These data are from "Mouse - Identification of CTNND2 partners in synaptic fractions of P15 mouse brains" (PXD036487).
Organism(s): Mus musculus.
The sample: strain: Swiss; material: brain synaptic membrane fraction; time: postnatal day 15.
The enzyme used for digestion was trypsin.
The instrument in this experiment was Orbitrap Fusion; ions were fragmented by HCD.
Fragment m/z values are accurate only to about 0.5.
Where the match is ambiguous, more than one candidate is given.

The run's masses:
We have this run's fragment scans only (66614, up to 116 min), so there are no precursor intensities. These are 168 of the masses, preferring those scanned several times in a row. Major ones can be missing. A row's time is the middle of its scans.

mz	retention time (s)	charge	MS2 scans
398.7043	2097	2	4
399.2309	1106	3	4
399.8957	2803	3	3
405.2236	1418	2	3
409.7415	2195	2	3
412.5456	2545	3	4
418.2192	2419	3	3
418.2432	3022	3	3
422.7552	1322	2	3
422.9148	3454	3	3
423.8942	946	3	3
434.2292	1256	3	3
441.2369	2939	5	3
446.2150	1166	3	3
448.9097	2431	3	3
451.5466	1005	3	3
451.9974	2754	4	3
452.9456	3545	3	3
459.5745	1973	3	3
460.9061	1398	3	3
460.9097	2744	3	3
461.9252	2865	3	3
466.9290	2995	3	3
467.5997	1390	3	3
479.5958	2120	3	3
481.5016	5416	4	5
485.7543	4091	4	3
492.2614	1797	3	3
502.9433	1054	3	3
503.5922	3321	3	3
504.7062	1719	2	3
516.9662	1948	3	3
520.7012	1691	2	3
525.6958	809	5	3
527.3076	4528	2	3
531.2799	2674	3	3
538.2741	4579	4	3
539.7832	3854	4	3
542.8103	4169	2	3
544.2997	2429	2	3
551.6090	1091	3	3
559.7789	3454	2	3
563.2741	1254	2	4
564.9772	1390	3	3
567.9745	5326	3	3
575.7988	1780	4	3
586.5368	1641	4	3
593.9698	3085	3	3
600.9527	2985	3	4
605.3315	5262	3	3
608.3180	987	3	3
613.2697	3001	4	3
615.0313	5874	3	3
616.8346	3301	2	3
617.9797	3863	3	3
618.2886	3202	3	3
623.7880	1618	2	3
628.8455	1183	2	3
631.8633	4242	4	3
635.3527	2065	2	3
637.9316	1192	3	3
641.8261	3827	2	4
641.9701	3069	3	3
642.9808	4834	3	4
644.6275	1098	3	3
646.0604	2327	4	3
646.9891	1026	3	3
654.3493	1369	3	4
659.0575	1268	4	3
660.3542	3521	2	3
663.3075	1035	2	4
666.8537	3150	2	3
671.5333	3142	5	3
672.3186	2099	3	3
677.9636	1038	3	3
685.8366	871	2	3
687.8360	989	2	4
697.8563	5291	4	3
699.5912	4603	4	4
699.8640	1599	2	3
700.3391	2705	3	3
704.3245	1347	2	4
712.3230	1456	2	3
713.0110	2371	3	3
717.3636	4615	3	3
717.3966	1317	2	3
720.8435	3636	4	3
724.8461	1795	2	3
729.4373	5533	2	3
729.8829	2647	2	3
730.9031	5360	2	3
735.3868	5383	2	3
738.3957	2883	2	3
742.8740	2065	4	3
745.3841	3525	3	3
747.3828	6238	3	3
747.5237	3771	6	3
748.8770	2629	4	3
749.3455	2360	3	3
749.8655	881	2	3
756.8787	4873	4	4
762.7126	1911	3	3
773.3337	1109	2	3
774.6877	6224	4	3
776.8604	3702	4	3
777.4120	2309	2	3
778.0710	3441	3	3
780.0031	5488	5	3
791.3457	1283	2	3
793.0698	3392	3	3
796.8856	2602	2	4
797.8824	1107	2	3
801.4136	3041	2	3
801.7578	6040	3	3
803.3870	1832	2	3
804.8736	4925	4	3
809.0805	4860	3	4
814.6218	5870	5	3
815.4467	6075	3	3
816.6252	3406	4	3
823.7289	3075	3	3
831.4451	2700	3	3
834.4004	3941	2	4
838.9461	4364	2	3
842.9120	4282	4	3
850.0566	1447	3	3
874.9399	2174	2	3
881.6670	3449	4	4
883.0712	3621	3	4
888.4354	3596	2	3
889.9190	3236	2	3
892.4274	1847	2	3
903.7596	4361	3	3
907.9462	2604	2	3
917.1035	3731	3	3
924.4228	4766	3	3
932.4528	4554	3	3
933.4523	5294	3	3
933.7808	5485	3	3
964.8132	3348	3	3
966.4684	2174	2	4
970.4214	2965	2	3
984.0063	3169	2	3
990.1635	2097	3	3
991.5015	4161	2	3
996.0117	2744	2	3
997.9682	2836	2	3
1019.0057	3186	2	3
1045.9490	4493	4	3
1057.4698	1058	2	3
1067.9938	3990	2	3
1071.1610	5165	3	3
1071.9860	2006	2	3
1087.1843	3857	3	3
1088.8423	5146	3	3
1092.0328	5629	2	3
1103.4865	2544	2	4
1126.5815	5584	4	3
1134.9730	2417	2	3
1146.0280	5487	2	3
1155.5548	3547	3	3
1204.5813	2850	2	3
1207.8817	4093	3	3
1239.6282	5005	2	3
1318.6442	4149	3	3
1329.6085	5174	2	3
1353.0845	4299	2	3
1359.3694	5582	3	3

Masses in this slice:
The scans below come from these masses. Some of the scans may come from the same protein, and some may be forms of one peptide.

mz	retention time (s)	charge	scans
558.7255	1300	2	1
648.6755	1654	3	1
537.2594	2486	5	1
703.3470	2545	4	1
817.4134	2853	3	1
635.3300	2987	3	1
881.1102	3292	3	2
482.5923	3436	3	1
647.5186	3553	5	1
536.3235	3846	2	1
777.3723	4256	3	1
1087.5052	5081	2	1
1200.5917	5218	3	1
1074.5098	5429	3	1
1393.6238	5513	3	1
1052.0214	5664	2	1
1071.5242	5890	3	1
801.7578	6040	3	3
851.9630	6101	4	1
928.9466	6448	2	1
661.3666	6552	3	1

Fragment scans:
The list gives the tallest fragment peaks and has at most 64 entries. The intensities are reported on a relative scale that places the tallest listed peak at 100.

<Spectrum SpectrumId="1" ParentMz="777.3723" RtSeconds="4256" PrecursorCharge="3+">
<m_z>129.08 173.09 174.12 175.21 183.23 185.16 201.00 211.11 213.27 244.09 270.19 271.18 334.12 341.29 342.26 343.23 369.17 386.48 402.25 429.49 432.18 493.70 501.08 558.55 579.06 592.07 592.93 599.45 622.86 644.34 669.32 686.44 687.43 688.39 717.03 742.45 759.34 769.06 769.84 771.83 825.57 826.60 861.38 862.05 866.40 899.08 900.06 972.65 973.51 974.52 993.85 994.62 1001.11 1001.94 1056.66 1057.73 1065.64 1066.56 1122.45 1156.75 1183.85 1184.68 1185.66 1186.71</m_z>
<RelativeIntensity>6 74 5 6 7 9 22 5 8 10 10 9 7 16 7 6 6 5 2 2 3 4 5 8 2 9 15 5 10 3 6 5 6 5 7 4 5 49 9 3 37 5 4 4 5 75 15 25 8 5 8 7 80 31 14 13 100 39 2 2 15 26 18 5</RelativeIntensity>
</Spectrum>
Best hit: SLEGFFIYEEEGSGVPGSNRR
How sure: 0.99
From: Raftlin-2 (Rftn2, Q8CHX7)
Explained peaks:
173.09	a2
175.21	y1
183.23	b2-H2O
201.00	b2
341.29	b6^2+
369.17	b4-H2O
493.70	y10^2+
558.55	y11^2+
622.86	y12^2+
669.32	y6-NH3
686.44	y6
687.43	y13^2+
769.06	y14^2+
825.57	y15^2+
899.08	y16^2+
972.65	y17^2+
1001.11	y18^2+
1056.66	y19-H2O^2+
1065.64	y19^2+

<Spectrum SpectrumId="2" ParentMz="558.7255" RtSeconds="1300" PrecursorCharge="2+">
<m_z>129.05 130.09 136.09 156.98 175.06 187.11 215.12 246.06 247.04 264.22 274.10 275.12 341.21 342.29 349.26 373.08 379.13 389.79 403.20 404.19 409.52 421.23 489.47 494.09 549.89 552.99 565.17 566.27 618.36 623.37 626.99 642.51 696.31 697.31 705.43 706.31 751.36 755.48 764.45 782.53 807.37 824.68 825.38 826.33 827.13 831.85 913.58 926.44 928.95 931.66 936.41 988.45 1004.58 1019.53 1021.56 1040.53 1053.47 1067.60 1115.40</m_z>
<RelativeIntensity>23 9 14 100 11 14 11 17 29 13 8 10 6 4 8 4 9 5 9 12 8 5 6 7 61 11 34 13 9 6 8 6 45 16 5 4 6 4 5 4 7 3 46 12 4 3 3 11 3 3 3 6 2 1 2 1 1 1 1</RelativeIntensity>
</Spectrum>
Best hit: QYEMGECTR
How sure: 0.99
From: Splicing factor U2AF 35 kDa subunit (U2af1, Q9D883) (or a close relative)
Explained peaks:
136.09	imm(Y)
156.98	y1-H2O
175.06	y1
264.22	a2
274.10	b2-H2O
275.12	b2-NH3
379.13	y3
403.20	b3-H2O
404.19	b3-NH3 or y7-H2O^2+
421.23	b3
549.89	parent-H2O^2+
565.17	y5
566.27	y5 isotope
696.31	y6
697.31	y6 isotope
807.37	y7-H2O
825.38	y7
826.33	y7 isotope
988.45	y8

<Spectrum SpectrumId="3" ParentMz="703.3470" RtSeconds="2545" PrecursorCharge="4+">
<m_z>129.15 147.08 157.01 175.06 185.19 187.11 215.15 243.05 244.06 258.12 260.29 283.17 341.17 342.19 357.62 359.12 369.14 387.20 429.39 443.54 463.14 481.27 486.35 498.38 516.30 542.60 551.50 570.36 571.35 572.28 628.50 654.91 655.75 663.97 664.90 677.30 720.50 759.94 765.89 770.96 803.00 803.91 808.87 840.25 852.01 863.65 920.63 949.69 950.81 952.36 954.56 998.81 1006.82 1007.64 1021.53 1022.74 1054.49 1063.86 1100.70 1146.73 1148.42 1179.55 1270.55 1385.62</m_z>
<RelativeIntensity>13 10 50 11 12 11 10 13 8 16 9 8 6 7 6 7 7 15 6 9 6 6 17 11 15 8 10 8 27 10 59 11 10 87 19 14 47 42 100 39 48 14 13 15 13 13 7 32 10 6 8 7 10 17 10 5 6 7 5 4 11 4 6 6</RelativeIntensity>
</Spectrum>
Best hit: SGLEEPGKDGDGQTLANGLGPVGESNRR
How sure: 0.90
From: Liprin-alpha-3 (Ppfia3, P60469)
Explained peaks:
157.01	y1-H2O
175.06	y1
258.12	b3
359.12	a4
369.14	b4-H2O
387.20	b4
498.38	b5-H2O
516.30	b5
571.35	y11^2+
628.50	y12^2+
663.97	y13^2+
677.30	b14-H2O^2+
720.50	y14^2+
759.94	y23-H2O^3+
765.89	y23^3+
770.96	y15^2+
808.87	y24^3+
852.01	y25^3+
863.65	y17^2+
920.63	b19^2+
949.69	y19^2+
952.36	b10-H2O
954.56	y9-NH3
1006.82	y20^2+
1148.42	y23^2+
1270.55	b13

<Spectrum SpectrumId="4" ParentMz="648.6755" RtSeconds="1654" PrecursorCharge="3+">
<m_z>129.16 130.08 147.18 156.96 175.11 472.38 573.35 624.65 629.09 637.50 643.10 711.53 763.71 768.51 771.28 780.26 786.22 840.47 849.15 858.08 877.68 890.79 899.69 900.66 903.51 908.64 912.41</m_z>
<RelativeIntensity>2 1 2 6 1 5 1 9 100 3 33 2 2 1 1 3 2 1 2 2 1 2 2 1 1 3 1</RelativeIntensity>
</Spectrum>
Best hit: unassigned

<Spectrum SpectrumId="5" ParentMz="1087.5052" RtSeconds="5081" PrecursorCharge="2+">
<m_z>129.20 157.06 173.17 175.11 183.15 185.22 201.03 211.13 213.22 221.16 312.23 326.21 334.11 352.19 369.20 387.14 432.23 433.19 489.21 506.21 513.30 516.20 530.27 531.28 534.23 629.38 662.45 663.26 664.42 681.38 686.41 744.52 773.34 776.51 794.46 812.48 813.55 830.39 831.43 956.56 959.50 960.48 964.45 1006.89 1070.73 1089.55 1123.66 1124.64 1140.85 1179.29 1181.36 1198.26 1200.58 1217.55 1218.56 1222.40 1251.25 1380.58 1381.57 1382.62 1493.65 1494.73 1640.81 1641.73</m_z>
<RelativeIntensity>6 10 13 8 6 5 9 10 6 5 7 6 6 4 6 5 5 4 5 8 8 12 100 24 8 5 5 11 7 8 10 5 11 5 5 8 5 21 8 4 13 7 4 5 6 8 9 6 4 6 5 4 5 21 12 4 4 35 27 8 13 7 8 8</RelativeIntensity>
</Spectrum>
Against scan 1, this peptide measures about 156.10 Da lighter. The peaks in common include that scan's b2 and y1. Shifted by that mass: scan 1's y6 to 530.27 (y5 here).
Best hit: SLEGFFIYEEEGSGVPGSNR
How sure: 0.99
From: Raftlin-2 (Rftn2, Q8CHX7)
Explained peaks:
157.06	y1-H2O
173.17	a2
175.11	y1
183.15	b2-H2O
201.03	b2
312.23	b3-H2O
369.20	b4-H2O
387.14	b4
433.19	y4
506.21	a5
513.30	y5-NH3
516.20	b5-H2O
530.27	y5
531.28	y5 isotope
534.23	b5
629.38	y6
663.26	b6-H2O
681.38	b6
686.41	y7
773.34	y8
776.51	b7-H2O
794.46	b7
830.39	y9
831.43	y9 isotope
959.50	y10
960.48	y10 isotope
1200.58	y12-NH3
1217.55	y12
1218.56	y12 isotope
1380.58	y13
1381.57	y13 isotope
1493.65	y14
1494.73	y14 isotope
1640.81	y15
1641.73	y15 isotope

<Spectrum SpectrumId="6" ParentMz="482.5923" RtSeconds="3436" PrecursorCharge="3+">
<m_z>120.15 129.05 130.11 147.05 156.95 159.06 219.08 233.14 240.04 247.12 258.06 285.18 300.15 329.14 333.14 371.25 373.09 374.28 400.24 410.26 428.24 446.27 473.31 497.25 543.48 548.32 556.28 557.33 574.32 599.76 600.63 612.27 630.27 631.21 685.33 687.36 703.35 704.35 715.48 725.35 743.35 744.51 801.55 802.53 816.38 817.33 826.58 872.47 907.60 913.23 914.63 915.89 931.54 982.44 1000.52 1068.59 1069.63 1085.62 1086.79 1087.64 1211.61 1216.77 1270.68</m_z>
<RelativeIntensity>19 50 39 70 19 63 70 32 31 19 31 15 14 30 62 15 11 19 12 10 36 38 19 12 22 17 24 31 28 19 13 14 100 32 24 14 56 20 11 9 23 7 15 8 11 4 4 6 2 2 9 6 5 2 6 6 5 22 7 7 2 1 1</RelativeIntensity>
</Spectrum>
Best hit: KEAVSDLEQLWK
How sure: 0.99
From: Signal recognition particle subunit SRP72 (Srp72, F8VQC1)
Explained peaks:
129.05	y1-H2O
147.05	y1
159.06	imm(W)
240.04	b2-H2O
258.06	b2
329.14	b3
333.14	y2
410.26	b4-H2O
428.24	b4
446.27	y3
497.25	b5-H2O
548.32	b10-H2O^2+
556.28	y4-H2O
557.33	b10^2+
574.32	y4
612.27	b6-H2O
630.27	b6
631.21	b6 isotope
685.33	y5-H2O
703.35	y5
704.35	y5 isotope
725.35	b7-H2O
743.35	b7
744.51	b7 isotope
816.38	y6
817.33	y6 isotope
872.47	b8
931.54	y7
982.44	b9-H2O

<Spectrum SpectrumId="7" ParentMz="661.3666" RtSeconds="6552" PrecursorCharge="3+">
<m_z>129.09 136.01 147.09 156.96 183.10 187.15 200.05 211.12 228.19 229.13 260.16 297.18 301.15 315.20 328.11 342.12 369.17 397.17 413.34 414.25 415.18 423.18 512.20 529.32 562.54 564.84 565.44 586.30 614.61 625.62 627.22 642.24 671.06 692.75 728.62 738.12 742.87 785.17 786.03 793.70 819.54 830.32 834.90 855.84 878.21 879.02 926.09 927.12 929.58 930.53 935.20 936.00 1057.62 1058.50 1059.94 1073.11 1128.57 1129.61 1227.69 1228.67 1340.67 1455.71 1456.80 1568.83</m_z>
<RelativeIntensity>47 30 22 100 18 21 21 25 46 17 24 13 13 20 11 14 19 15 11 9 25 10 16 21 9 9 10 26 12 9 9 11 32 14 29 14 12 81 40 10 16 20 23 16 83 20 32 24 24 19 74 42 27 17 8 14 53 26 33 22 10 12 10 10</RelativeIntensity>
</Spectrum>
Best hit: INSVLDIVAKVEDYYLK
How sure: 0.99
From: Raftlin-2 (Rftn2, Q8CHX7)
Explained peaks:
129.09	y1-H2O
136.01	imm(Y)
147.09	y1
200.05	a2
211.12	b2-NH3
228.19	b2
260.16	y2
297.18	b3-H2O
315.20	b3
397.17	b4-NH3
423.18	y3
529.32	y8^2+
564.84	y9^2+
586.30	y4
614.61	y10^2+
642.24	b6
671.06	y11^2+
728.62	y12^2+
785.17	y13^2+
830.32	y6
834.90	y14^2+
878.21	y15^2+
926.09	y16-H2O^2+
929.58	y7
935.20	y16^2+
1057.62	y8
1058.50	y8 isotope
1128.57	y9
1129.61	y9 isotope
1227.69	y10
1228.67	y10 isotope
1340.67	y11
1455.71	y12
1456.80	y12 isotope
1568.83	y13

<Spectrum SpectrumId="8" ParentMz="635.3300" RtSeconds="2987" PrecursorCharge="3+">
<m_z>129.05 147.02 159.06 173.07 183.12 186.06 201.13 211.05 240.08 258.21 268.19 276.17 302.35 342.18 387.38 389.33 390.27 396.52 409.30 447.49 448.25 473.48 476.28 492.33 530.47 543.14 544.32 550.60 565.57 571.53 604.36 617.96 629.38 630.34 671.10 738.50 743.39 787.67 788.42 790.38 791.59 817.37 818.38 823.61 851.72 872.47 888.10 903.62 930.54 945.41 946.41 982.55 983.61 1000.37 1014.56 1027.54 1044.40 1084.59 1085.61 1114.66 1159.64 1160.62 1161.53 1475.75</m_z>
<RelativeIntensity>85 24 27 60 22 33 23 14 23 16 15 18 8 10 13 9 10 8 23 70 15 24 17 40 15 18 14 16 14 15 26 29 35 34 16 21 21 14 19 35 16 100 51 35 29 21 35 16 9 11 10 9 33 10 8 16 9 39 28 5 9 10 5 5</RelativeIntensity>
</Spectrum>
Compared with scan 6, the neutral mass is about 458.21 Da heavier. Shared peaks include scan 6's b7, b8 and y1.
Best hit: KEAVSDLEQ[Deamidated]LWKQNSK
How sure: 0.55
Other candidates: KEAVSDLEQLWKQNSK with an M+1 precursor (confidence 0.40)
The extra dalton could be deamidation or an isotope peak.
From: Signal recognition particle subunit SRP72 (Srp72, F8VQC1)
Explained peaks (top candidate):
129.05	y1-H2O
147.02	y1
159.06	imm(W)
240.08	b2-H2O
258.21	b2 or b5^2+
476.28	y4
492.33	b9-H2O^2+
604.36	y5
629.38	parent-H2O^3+
743.39	b7
788.42	y13^2+
790.38	y6
823.61	y14^2+
872.47	b8
888.10	y15^2+
903.62	y7
1014.56	y8-H2O
1114.66	b10

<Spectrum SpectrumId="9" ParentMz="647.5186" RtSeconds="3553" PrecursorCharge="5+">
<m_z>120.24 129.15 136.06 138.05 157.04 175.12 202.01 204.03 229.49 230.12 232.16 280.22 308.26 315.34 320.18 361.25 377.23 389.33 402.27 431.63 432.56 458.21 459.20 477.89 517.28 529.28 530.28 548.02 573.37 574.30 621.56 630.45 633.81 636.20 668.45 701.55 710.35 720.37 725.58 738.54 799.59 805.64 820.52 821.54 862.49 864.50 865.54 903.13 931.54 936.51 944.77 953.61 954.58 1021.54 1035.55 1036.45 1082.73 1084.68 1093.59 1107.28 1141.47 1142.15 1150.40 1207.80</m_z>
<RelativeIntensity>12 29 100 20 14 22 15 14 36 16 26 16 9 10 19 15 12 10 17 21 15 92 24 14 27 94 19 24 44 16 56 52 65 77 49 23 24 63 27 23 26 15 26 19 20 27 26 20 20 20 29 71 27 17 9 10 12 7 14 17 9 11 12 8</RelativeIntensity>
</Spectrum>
Best hit: RDTSLFPFEKEGPHYTPPISNYQAPEGR
How sure: 0.99
From: Large ribosomal subunit protein mL40 (Mrpl40, Q9Z2Q5)
Explained peaks:
120.24	imm(F)
129.15	a1
136.06	imm(Y)
175.12	y1
232.16	y2
361.25	y3
458.21	y4
459.20	y4 isotope
529.28	y5
530.28	y5 isotope
573.37	b5
574.30	b5 isotope
636.20	b16^3+
668.45	b17^3+
720.37	b6
820.52	y7
903.13	b15^2+
936.51	a8
953.61	b16^2+
1021.54	y9
1093.59	b9
1107.28	b19^2+
1207.80	b21^2+

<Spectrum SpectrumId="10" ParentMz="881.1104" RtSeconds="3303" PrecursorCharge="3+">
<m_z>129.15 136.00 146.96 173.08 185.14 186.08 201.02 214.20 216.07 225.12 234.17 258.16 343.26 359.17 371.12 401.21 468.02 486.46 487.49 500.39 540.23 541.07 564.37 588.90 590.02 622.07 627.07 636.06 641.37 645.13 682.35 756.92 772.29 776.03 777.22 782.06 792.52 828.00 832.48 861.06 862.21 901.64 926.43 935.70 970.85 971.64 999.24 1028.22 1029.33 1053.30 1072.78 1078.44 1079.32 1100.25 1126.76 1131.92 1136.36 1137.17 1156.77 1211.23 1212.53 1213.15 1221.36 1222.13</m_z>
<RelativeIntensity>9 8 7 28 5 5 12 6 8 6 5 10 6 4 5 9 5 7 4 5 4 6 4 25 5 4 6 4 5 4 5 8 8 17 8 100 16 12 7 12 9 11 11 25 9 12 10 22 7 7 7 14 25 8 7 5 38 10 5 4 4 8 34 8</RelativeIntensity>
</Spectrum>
Best hit: SLGLDTNASQAAGGRAPLEEGSLSPSR
How sure: 0.99
From: Raftlin-2 (Rftn2, Q8CHX7)
Explained peaks:
173.08	a2
201.02	b2
258.16	b3
359.17	y3
371.12	b4
756.92	y15^2+
772.29	b8
792.52	y16^2+
828.00	y17^2+
832.48	y8
926.43	y19-H2O^2+
935.70	y19^2+
970.85	y20^2+
1028.22	y21^2+
1078.44	y22^2+
1136.36	y23^2+
1221.36	y25^2+

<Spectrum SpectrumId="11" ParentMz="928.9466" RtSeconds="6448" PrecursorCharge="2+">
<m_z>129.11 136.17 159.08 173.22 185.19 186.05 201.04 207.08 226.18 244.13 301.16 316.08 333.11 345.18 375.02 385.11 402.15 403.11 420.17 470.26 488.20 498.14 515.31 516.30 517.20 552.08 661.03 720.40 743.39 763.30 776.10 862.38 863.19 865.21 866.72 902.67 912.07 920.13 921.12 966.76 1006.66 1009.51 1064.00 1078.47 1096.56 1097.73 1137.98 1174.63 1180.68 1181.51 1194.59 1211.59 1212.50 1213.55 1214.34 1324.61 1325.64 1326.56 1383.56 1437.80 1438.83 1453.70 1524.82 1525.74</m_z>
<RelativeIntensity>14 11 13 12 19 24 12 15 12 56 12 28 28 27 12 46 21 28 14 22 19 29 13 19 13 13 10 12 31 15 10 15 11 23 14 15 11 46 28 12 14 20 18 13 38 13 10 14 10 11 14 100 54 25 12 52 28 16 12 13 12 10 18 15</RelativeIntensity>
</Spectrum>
Best hit: QGFSLIDSFVCWETPK
How sure: 0.99
From: Raftlin-2 (Rftn2, Q8CHX7)
Explained peaks:
129.11	y1-H2O
159.08	imm(W)
186.05	b2
226.18	y2-H2O
244.13	y2
316.08	b3-NH3
333.11	b3
345.18	y3
402.15	b4-H2O
403.11	b4-NH3
420.17	b4
515.31	b5-H2O
516.30	b5-NH3
743.39	b7-H2O
763.30	y6
862.38	y7
920.13	parent-H2O^2+
1009.51	y8
1078.47	y9-H2O
1096.56	y9
1097.73	y9 isotope
1211.59	y10
1212.50	y10 isotope
1324.61	y11
1325.64	y11 isotope
1383.56	b12
1437.80	y12
1438.83	y12 isotope
1524.82	y13
1525.74	y13 isotope

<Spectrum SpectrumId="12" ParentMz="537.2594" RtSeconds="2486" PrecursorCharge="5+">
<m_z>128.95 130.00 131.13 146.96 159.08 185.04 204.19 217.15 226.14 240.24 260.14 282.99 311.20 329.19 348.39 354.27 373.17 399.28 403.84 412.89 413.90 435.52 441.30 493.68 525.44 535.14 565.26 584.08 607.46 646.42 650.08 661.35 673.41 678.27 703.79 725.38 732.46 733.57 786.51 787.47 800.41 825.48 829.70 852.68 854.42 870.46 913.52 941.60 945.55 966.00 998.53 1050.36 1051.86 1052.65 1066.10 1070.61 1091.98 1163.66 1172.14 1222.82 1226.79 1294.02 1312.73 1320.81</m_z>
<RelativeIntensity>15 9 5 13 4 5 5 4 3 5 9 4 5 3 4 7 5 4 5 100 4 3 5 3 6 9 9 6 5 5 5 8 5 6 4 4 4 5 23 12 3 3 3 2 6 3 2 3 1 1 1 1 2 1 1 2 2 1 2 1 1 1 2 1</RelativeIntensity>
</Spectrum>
Best hit: unidentified

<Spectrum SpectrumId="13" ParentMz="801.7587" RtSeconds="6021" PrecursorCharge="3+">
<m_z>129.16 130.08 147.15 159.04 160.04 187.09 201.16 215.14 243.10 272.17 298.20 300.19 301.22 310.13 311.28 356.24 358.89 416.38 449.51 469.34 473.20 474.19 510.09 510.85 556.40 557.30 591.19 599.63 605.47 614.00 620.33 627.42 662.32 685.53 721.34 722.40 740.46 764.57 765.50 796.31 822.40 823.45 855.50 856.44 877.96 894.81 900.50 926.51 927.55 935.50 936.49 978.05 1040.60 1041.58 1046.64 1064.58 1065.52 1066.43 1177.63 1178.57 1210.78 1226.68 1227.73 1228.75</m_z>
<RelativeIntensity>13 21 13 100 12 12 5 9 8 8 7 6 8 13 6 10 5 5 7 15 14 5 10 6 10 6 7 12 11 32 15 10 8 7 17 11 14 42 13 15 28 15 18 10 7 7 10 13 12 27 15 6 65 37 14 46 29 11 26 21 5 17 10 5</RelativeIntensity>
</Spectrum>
Best hit: KGAVISALDANWLELTTFYYK
How sure: 0.99
From: Raftlin-2 (Rftn2, Q8CHX7)
Explained peaks:
129.16	y1-H2O or b3^2+
130.08	y1-NH3
147.15	y1
159.04	imm(W)
310.13	y2
356.24	b4
469.34	b5
473.20	y3
474.19	y3 isotope
556.40	b6
614.00	b12^2+
620.33	y4
627.42	b7
721.34	y5
740.46	b8
822.40	y6
823.45	y6 isotope
855.50	b9
856.44	b9 isotope
926.51	b10
935.50	y7
936.49	y7 isotope
1040.60	b11
1041.58	b11 isotope
1064.58	y8
1065.52	y8 isotope
1177.63	y9
1178.57	y9 isotope
1226.68	b12
1227.73	b12 isotope

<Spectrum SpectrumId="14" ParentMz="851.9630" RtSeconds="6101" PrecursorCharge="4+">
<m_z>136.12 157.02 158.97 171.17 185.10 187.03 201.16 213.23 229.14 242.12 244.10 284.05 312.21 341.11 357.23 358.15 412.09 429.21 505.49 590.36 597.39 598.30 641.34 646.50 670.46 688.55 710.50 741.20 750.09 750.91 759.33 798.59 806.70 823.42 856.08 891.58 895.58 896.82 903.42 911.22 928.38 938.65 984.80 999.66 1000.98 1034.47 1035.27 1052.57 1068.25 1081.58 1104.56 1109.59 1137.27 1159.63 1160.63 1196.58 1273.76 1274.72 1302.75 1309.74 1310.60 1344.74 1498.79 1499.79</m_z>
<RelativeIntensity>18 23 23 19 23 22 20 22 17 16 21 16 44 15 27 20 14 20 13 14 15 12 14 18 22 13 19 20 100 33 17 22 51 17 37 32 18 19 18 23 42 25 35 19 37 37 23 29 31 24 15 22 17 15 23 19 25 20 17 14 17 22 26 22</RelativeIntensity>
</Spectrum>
Best hit: TLWRIPENVSLQDAAVLPVSYGTAILAVDHR
How sure: 0.99
From: Quinone oxidoreductase-like protein 2 (Cryzl2, Q3UNZ8)
Explained peaks:
136.12	imm(Y)
157.02	y1-H2O or y2^2+
158.97	imm(W)
187.03	a2
312.21	y2
597.39	y5
670.46	b5
710.50	y6
750.09	y14^2+
806.70	y15^2+
823.42	y7
856.08	y16^2+
891.58	y17^2+
984.80	y19^2+
1052.57	y10
1081.58	a9
1109.59	b9
1196.58	b10
1302.75	y12
1309.74	b11
1498.79	y14
1499.79	y14 isotope

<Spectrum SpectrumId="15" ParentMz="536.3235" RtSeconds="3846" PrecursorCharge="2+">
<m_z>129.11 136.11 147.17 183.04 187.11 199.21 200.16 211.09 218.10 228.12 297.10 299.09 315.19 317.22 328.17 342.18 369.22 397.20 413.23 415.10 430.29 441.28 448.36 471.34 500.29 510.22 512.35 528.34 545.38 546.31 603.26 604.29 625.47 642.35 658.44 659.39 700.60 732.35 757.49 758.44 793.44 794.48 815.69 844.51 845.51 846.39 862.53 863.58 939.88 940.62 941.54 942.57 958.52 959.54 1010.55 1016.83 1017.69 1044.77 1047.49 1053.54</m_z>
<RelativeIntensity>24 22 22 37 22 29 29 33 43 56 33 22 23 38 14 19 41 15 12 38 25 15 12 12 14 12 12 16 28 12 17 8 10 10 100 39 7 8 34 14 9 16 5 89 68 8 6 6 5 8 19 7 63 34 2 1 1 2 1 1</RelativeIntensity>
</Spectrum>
Relative to scan 7, this peptide measures about 910.45 Da lighter. Recurring here: scan 7's b2, b3, b6 and y1. Moved by the same mass: that scan's y9 to 218.10 (y2 here), y10 to 317.22 (y3 here), y11 to 430.29 (y4 here), y12 to 545.38 (y5 here), y13 to 658.44 (y6 here).
Best hit: INSVLDIVAK
How sure: 0.99
From: Raftlin-2 (Rftn2, Q8CHX7)
Explained peaks:
129.11	y1-H2O
147.17	y1
200.16	a2 or y2-H2O
211.09	b2-NH3
218.10	y2
228.12	b2
297.10	b3-H2O
315.19	b3
317.22	y3
397.20	b4-NH3
413.23	y4-NH3
430.29	y4
510.22	b5-NH3
545.38	y5
546.31	y5 isotope
642.35	b6
658.44	y6
659.39	y6 isotope
757.49	y7
758.44	y7 isotope
844.51	y8
940.62	y9-H2O
941.54	y9-NH3
942.57	y9-NH3 isotope
958.52	y9
959.54	y9 isotope

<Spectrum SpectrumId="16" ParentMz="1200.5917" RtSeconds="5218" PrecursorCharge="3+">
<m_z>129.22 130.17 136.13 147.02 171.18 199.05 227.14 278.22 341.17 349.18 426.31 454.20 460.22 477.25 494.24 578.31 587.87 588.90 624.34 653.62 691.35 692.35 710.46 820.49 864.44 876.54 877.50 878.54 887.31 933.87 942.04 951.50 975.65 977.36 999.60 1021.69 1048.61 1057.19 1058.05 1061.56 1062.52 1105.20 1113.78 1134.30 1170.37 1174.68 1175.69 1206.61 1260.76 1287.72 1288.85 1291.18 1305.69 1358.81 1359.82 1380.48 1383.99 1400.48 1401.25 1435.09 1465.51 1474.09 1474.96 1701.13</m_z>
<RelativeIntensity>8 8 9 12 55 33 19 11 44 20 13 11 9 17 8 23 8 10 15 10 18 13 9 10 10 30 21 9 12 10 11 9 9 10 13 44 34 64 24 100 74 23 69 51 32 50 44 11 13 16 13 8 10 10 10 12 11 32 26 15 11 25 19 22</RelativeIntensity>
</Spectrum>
Best hit: VVPENLGLQEGTHELCYNAACALIGQGQLTQAMK
How sure: 0.99
From: Signal recognition particle subunit SRP72 (Srp72, F8VQC1)
Explained peaks:
136.13	imm(Y)
147.02	y1
171.18	a2
199.05	b2
278.22	y2 or b3-H2O
349.18	y3
460.22	y4-NH3
477.25	y4
578.31	y5
587.87	y11^2+
624.34	a6
691.35	y6
876.54	y8
877.50	y8 isotope
942.04	b17^2+
1061.56	y10
1062.52	y10 isotope
1113.78	y21^2+
1174.68	y11
1175.69	y11 isotope
1287.72	y12
1288.85	y12 isotope
1358.81	y13
1359.82	y13 isotope

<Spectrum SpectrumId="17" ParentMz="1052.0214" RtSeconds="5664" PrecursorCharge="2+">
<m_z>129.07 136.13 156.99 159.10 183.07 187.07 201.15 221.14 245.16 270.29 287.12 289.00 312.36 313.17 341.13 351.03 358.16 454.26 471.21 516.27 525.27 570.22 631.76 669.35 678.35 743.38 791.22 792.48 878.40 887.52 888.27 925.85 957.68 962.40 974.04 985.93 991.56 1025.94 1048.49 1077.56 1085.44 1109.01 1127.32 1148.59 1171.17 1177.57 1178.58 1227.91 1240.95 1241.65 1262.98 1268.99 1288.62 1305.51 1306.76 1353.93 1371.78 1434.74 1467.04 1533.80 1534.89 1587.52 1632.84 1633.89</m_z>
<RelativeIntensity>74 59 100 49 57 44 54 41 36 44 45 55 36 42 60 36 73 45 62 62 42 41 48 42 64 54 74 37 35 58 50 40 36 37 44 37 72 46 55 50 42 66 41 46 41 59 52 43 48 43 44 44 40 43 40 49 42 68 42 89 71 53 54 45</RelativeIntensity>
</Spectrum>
Best hit: GNDAIVVEQWTVIEGCEIK
How sure: 0.99
From: Raftlin-2 (Rftn2, Q8CHX7)
Explained peaks:
129.07	y1-H2O
159.10	imm(W)
287.12	b3
341.13	b4-NH3
358.16	b4
454.26	b5-NH3
471.21	b5
570.22	b6
669.35	b7
678.35	y6
991.56	y9
1177.57	y10
1178.58	y10 isotope
1434.74	y12
1533.80	y13
1534.89	y13 isotope
1632.84	y14
1633.89	y14 isotope

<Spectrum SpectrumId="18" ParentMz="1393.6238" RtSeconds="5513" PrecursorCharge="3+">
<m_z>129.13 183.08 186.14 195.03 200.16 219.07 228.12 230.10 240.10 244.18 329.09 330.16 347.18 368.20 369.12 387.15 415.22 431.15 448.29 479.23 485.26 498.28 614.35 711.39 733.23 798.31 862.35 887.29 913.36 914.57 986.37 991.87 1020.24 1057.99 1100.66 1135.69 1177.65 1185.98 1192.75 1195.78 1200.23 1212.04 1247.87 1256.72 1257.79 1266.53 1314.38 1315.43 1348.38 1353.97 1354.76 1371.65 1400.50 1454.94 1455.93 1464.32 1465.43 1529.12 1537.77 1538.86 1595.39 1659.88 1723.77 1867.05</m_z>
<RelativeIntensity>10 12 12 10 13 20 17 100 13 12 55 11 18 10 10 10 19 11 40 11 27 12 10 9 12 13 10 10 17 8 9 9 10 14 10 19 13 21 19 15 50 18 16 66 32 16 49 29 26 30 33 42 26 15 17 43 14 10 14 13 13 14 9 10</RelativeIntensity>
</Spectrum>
Best hit: EERPAQSDSFSGFSSSDSVLRELDDGQFDQEEGVTQVT
How sure: 0.90
From: Raftlin-2 (Rftn2, Q8CHX7)
Explained peaks:
219.07	y2
347.18	y3
387.15	a3
415.22	b3
431.15	y4-NH3
448.29	y4
711.39	b6
733.23	y7
798.31	b7
862.35	y8
913.36	b8
991.87	b19-H2O^2+
1135.69	b21^2+
1192.75	b32^3+
1200.23	b22^2+
1256.72	b23^2+
1314.38	b24^2+
1353.97	b37^3+
1400.50	b26^2+
1464.32	b27^2+
1529.12	b28-NH3^2+ or b28-H2O^2+
1537.77	b28^2+
1595.39	b29^2+
1723.77	b31^2+

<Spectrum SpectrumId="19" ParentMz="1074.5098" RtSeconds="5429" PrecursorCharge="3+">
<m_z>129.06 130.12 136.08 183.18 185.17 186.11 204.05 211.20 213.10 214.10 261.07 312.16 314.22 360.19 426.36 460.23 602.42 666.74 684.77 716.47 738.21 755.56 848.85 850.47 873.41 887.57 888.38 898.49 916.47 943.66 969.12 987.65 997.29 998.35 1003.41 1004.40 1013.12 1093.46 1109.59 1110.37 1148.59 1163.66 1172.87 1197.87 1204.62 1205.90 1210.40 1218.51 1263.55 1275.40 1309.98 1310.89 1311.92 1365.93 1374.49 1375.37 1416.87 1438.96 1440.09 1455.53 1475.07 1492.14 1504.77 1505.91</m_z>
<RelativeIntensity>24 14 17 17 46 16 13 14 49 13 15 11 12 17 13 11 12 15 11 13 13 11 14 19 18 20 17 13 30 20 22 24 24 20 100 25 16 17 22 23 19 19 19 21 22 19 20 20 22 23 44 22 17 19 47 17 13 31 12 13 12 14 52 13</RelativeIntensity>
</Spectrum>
Best hit: LVMEECPLTCEAQANDAAKELMDKIN[Deamidated]AAAK
How sure: 0.85
From: Raftlin-2 (Rftn2, Q8CHX7)
Explained peaks:
129.06	y1-H2O
185.17	a2
213.10	b2
360.19	y4
602.42	b5
716.47	y7
987.65	y19^2+
1204.62	y11
1374.49	b25^2+
1504.77	y28^2+

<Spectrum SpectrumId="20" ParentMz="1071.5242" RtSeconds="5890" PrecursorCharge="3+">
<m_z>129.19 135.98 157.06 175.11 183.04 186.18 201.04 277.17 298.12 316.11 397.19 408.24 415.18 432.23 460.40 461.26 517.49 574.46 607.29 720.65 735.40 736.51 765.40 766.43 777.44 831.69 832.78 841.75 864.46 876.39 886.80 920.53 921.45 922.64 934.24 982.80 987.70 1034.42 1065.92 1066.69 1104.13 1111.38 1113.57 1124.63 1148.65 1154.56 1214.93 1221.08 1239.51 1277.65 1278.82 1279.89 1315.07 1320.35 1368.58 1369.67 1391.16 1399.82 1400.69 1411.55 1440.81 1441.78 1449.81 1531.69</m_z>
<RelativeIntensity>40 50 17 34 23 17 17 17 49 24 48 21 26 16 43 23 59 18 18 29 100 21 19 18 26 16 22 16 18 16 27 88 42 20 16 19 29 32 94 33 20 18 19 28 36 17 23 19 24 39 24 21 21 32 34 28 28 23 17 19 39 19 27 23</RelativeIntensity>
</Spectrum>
Best hit: [Acetyl]-ATTVTCTRFTDEYQLYEDIGKGAFSVVR
How sure: 0.99
From: Calcium/calmodulin-dependent protein kinase type II subunit beta (Camk2b, P28652)
Explained peaks:
135.98	imm(Y)
157.06	y1-H2O
175.11	y1
298.12	b3-H2O
316.11	b3
397.19	b4-H2O
415.18	b4
432.23	y8^2+
460.40	y4
517.49	y10^2+
607.29	y5
735.40	y7
736.51	y7 isotope
777.44	y14^2+
841.75	y15^2+
876.39	b8
886.80	b15^2+
920.53	y9
921.45	y9 isotope
987.70	y17^2+
1065.92	parent-H2O^3+
1124.63	b10
1148.65	y11
1239.51	b11 or b21^2+
1277.65	y12
1278.82	y12 isotope
1368.58	b12
1369.67	b12 isotope
1391.16	y24-NH3^2+ or y24-H2O^2+
1399.82	y24^2+
1440.81	y13
1441.78	y13 isotope
1531.69	b13

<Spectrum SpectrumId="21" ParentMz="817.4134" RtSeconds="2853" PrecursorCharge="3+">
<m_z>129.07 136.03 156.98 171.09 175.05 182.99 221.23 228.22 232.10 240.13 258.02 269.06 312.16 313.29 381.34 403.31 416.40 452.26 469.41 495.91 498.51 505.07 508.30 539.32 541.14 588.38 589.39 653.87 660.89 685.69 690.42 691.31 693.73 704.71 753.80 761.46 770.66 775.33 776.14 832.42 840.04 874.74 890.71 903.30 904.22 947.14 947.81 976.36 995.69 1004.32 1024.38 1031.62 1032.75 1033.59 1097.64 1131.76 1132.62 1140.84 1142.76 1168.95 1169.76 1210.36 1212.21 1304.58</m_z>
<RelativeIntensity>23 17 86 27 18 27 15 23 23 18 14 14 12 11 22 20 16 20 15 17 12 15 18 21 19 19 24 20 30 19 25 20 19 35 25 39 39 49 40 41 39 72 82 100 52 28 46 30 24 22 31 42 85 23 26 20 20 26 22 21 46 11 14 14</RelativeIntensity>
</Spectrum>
Best hit: IGSEGNLTEYQQVQAAATSAQRK
How sure: 0.99
From: Enhancer trap locus 4 (Etl4, E9QAU4)
Explained peaks:
129.07	y1-H2O
136.03	imm(Y)
171.09	b2
240.13	b3-H2O
258.02	b3
381.34	y7^2+
452.26	y9^2+
541.14	b6-NH3
589.39	y5
660.89	b12^2+
690.42	y6
693.73	y13^2+
761.46	y7
775.33	y14^2+
832.42	y8
840.04	y15^2+
890.71	y16^2+
903.30	y9
904.22	y9 isotope
947.14	y17^2+
1004.32	y18^2+
1031.62	y10
1032.75	y19^2+
1131.76	y21-H2O^2+
1140.84	y21^2+
1168.95	y22^2+

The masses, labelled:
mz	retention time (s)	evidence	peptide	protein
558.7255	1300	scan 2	QYEMGECTR	U2af1 (or a close relative)
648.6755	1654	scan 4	not assigned	-
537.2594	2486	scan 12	not assigned	-
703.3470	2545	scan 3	SGLEEPGKDGDGQTLANGLGPVGESNRR	Ppfia3
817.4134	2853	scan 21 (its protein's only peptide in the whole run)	IGSEGNLTEYQQVQAAATSAQRK	Etl4 (rests on one peptide)
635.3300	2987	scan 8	KEAVSDLEQ[Deamidated]LWKQNSK (uncertain)	Srp72
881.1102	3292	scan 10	SLGLDTNASQAAGGRAPLEEGSLSPSR	Rftn2
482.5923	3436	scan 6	KEAVSDLEQLWK	Srp72
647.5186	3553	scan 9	RDTSLFPFEKEGPHYTPPISNYQAPEGR	Mrpl40
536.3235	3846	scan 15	INSVLDIVAK	Rftn2
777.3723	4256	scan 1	SLEGFFIYEEEGSGVPGSNRR	Rftn2
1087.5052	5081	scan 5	SLEGFFIYEEEGSGVPGSNR	Rftn2
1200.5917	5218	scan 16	VVPENLGLQEGTHELCYNAACALIGQGQLTQAMK	Srp72
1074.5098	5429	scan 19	LVMEECPLTCEAQANDAAKELMDKIN[Deamidated]AAAK	Rftn2
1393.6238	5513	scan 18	EERPAQSDSFSGFSSSDSVLRELDDGQFDQEEGVTQVT	Rftn2
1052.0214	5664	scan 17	GNDAIVVEQWTVIEGCEIK	Rftn2
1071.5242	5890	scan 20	[Acetyl]-ATTVTCTRFTDEYQLYEDIGKGAFSVVR	Camk2b
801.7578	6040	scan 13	KGAVISALDANWLELTTFYYK	Rftn2
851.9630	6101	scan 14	TLWRIPENVSLQDAAVLPVSYGTAILAVDHR	Cryzl2
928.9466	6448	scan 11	QGFSLIDSFVCWETPK	Rftn2
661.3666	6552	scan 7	INSVLDIVAKVEDYYLK	Rftn2

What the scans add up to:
- Scans 1, 5, 7, 10, 11, 13, 15, 17, 18 and 19: 10 peptides of Raftlin-2 (Rftn2, Q8CHX7). These scans cover residues 56-72, 122-151, 272-308, 315-354, 429-455 and 461-498 of its 500 residues.
- Scans 6, 8 and 16: 3 peptides of Signal recognition particle subunit SRP72 (Srp72, F8VQC1). These scans cover residues 164-197 and 464-479 of its 671 residues.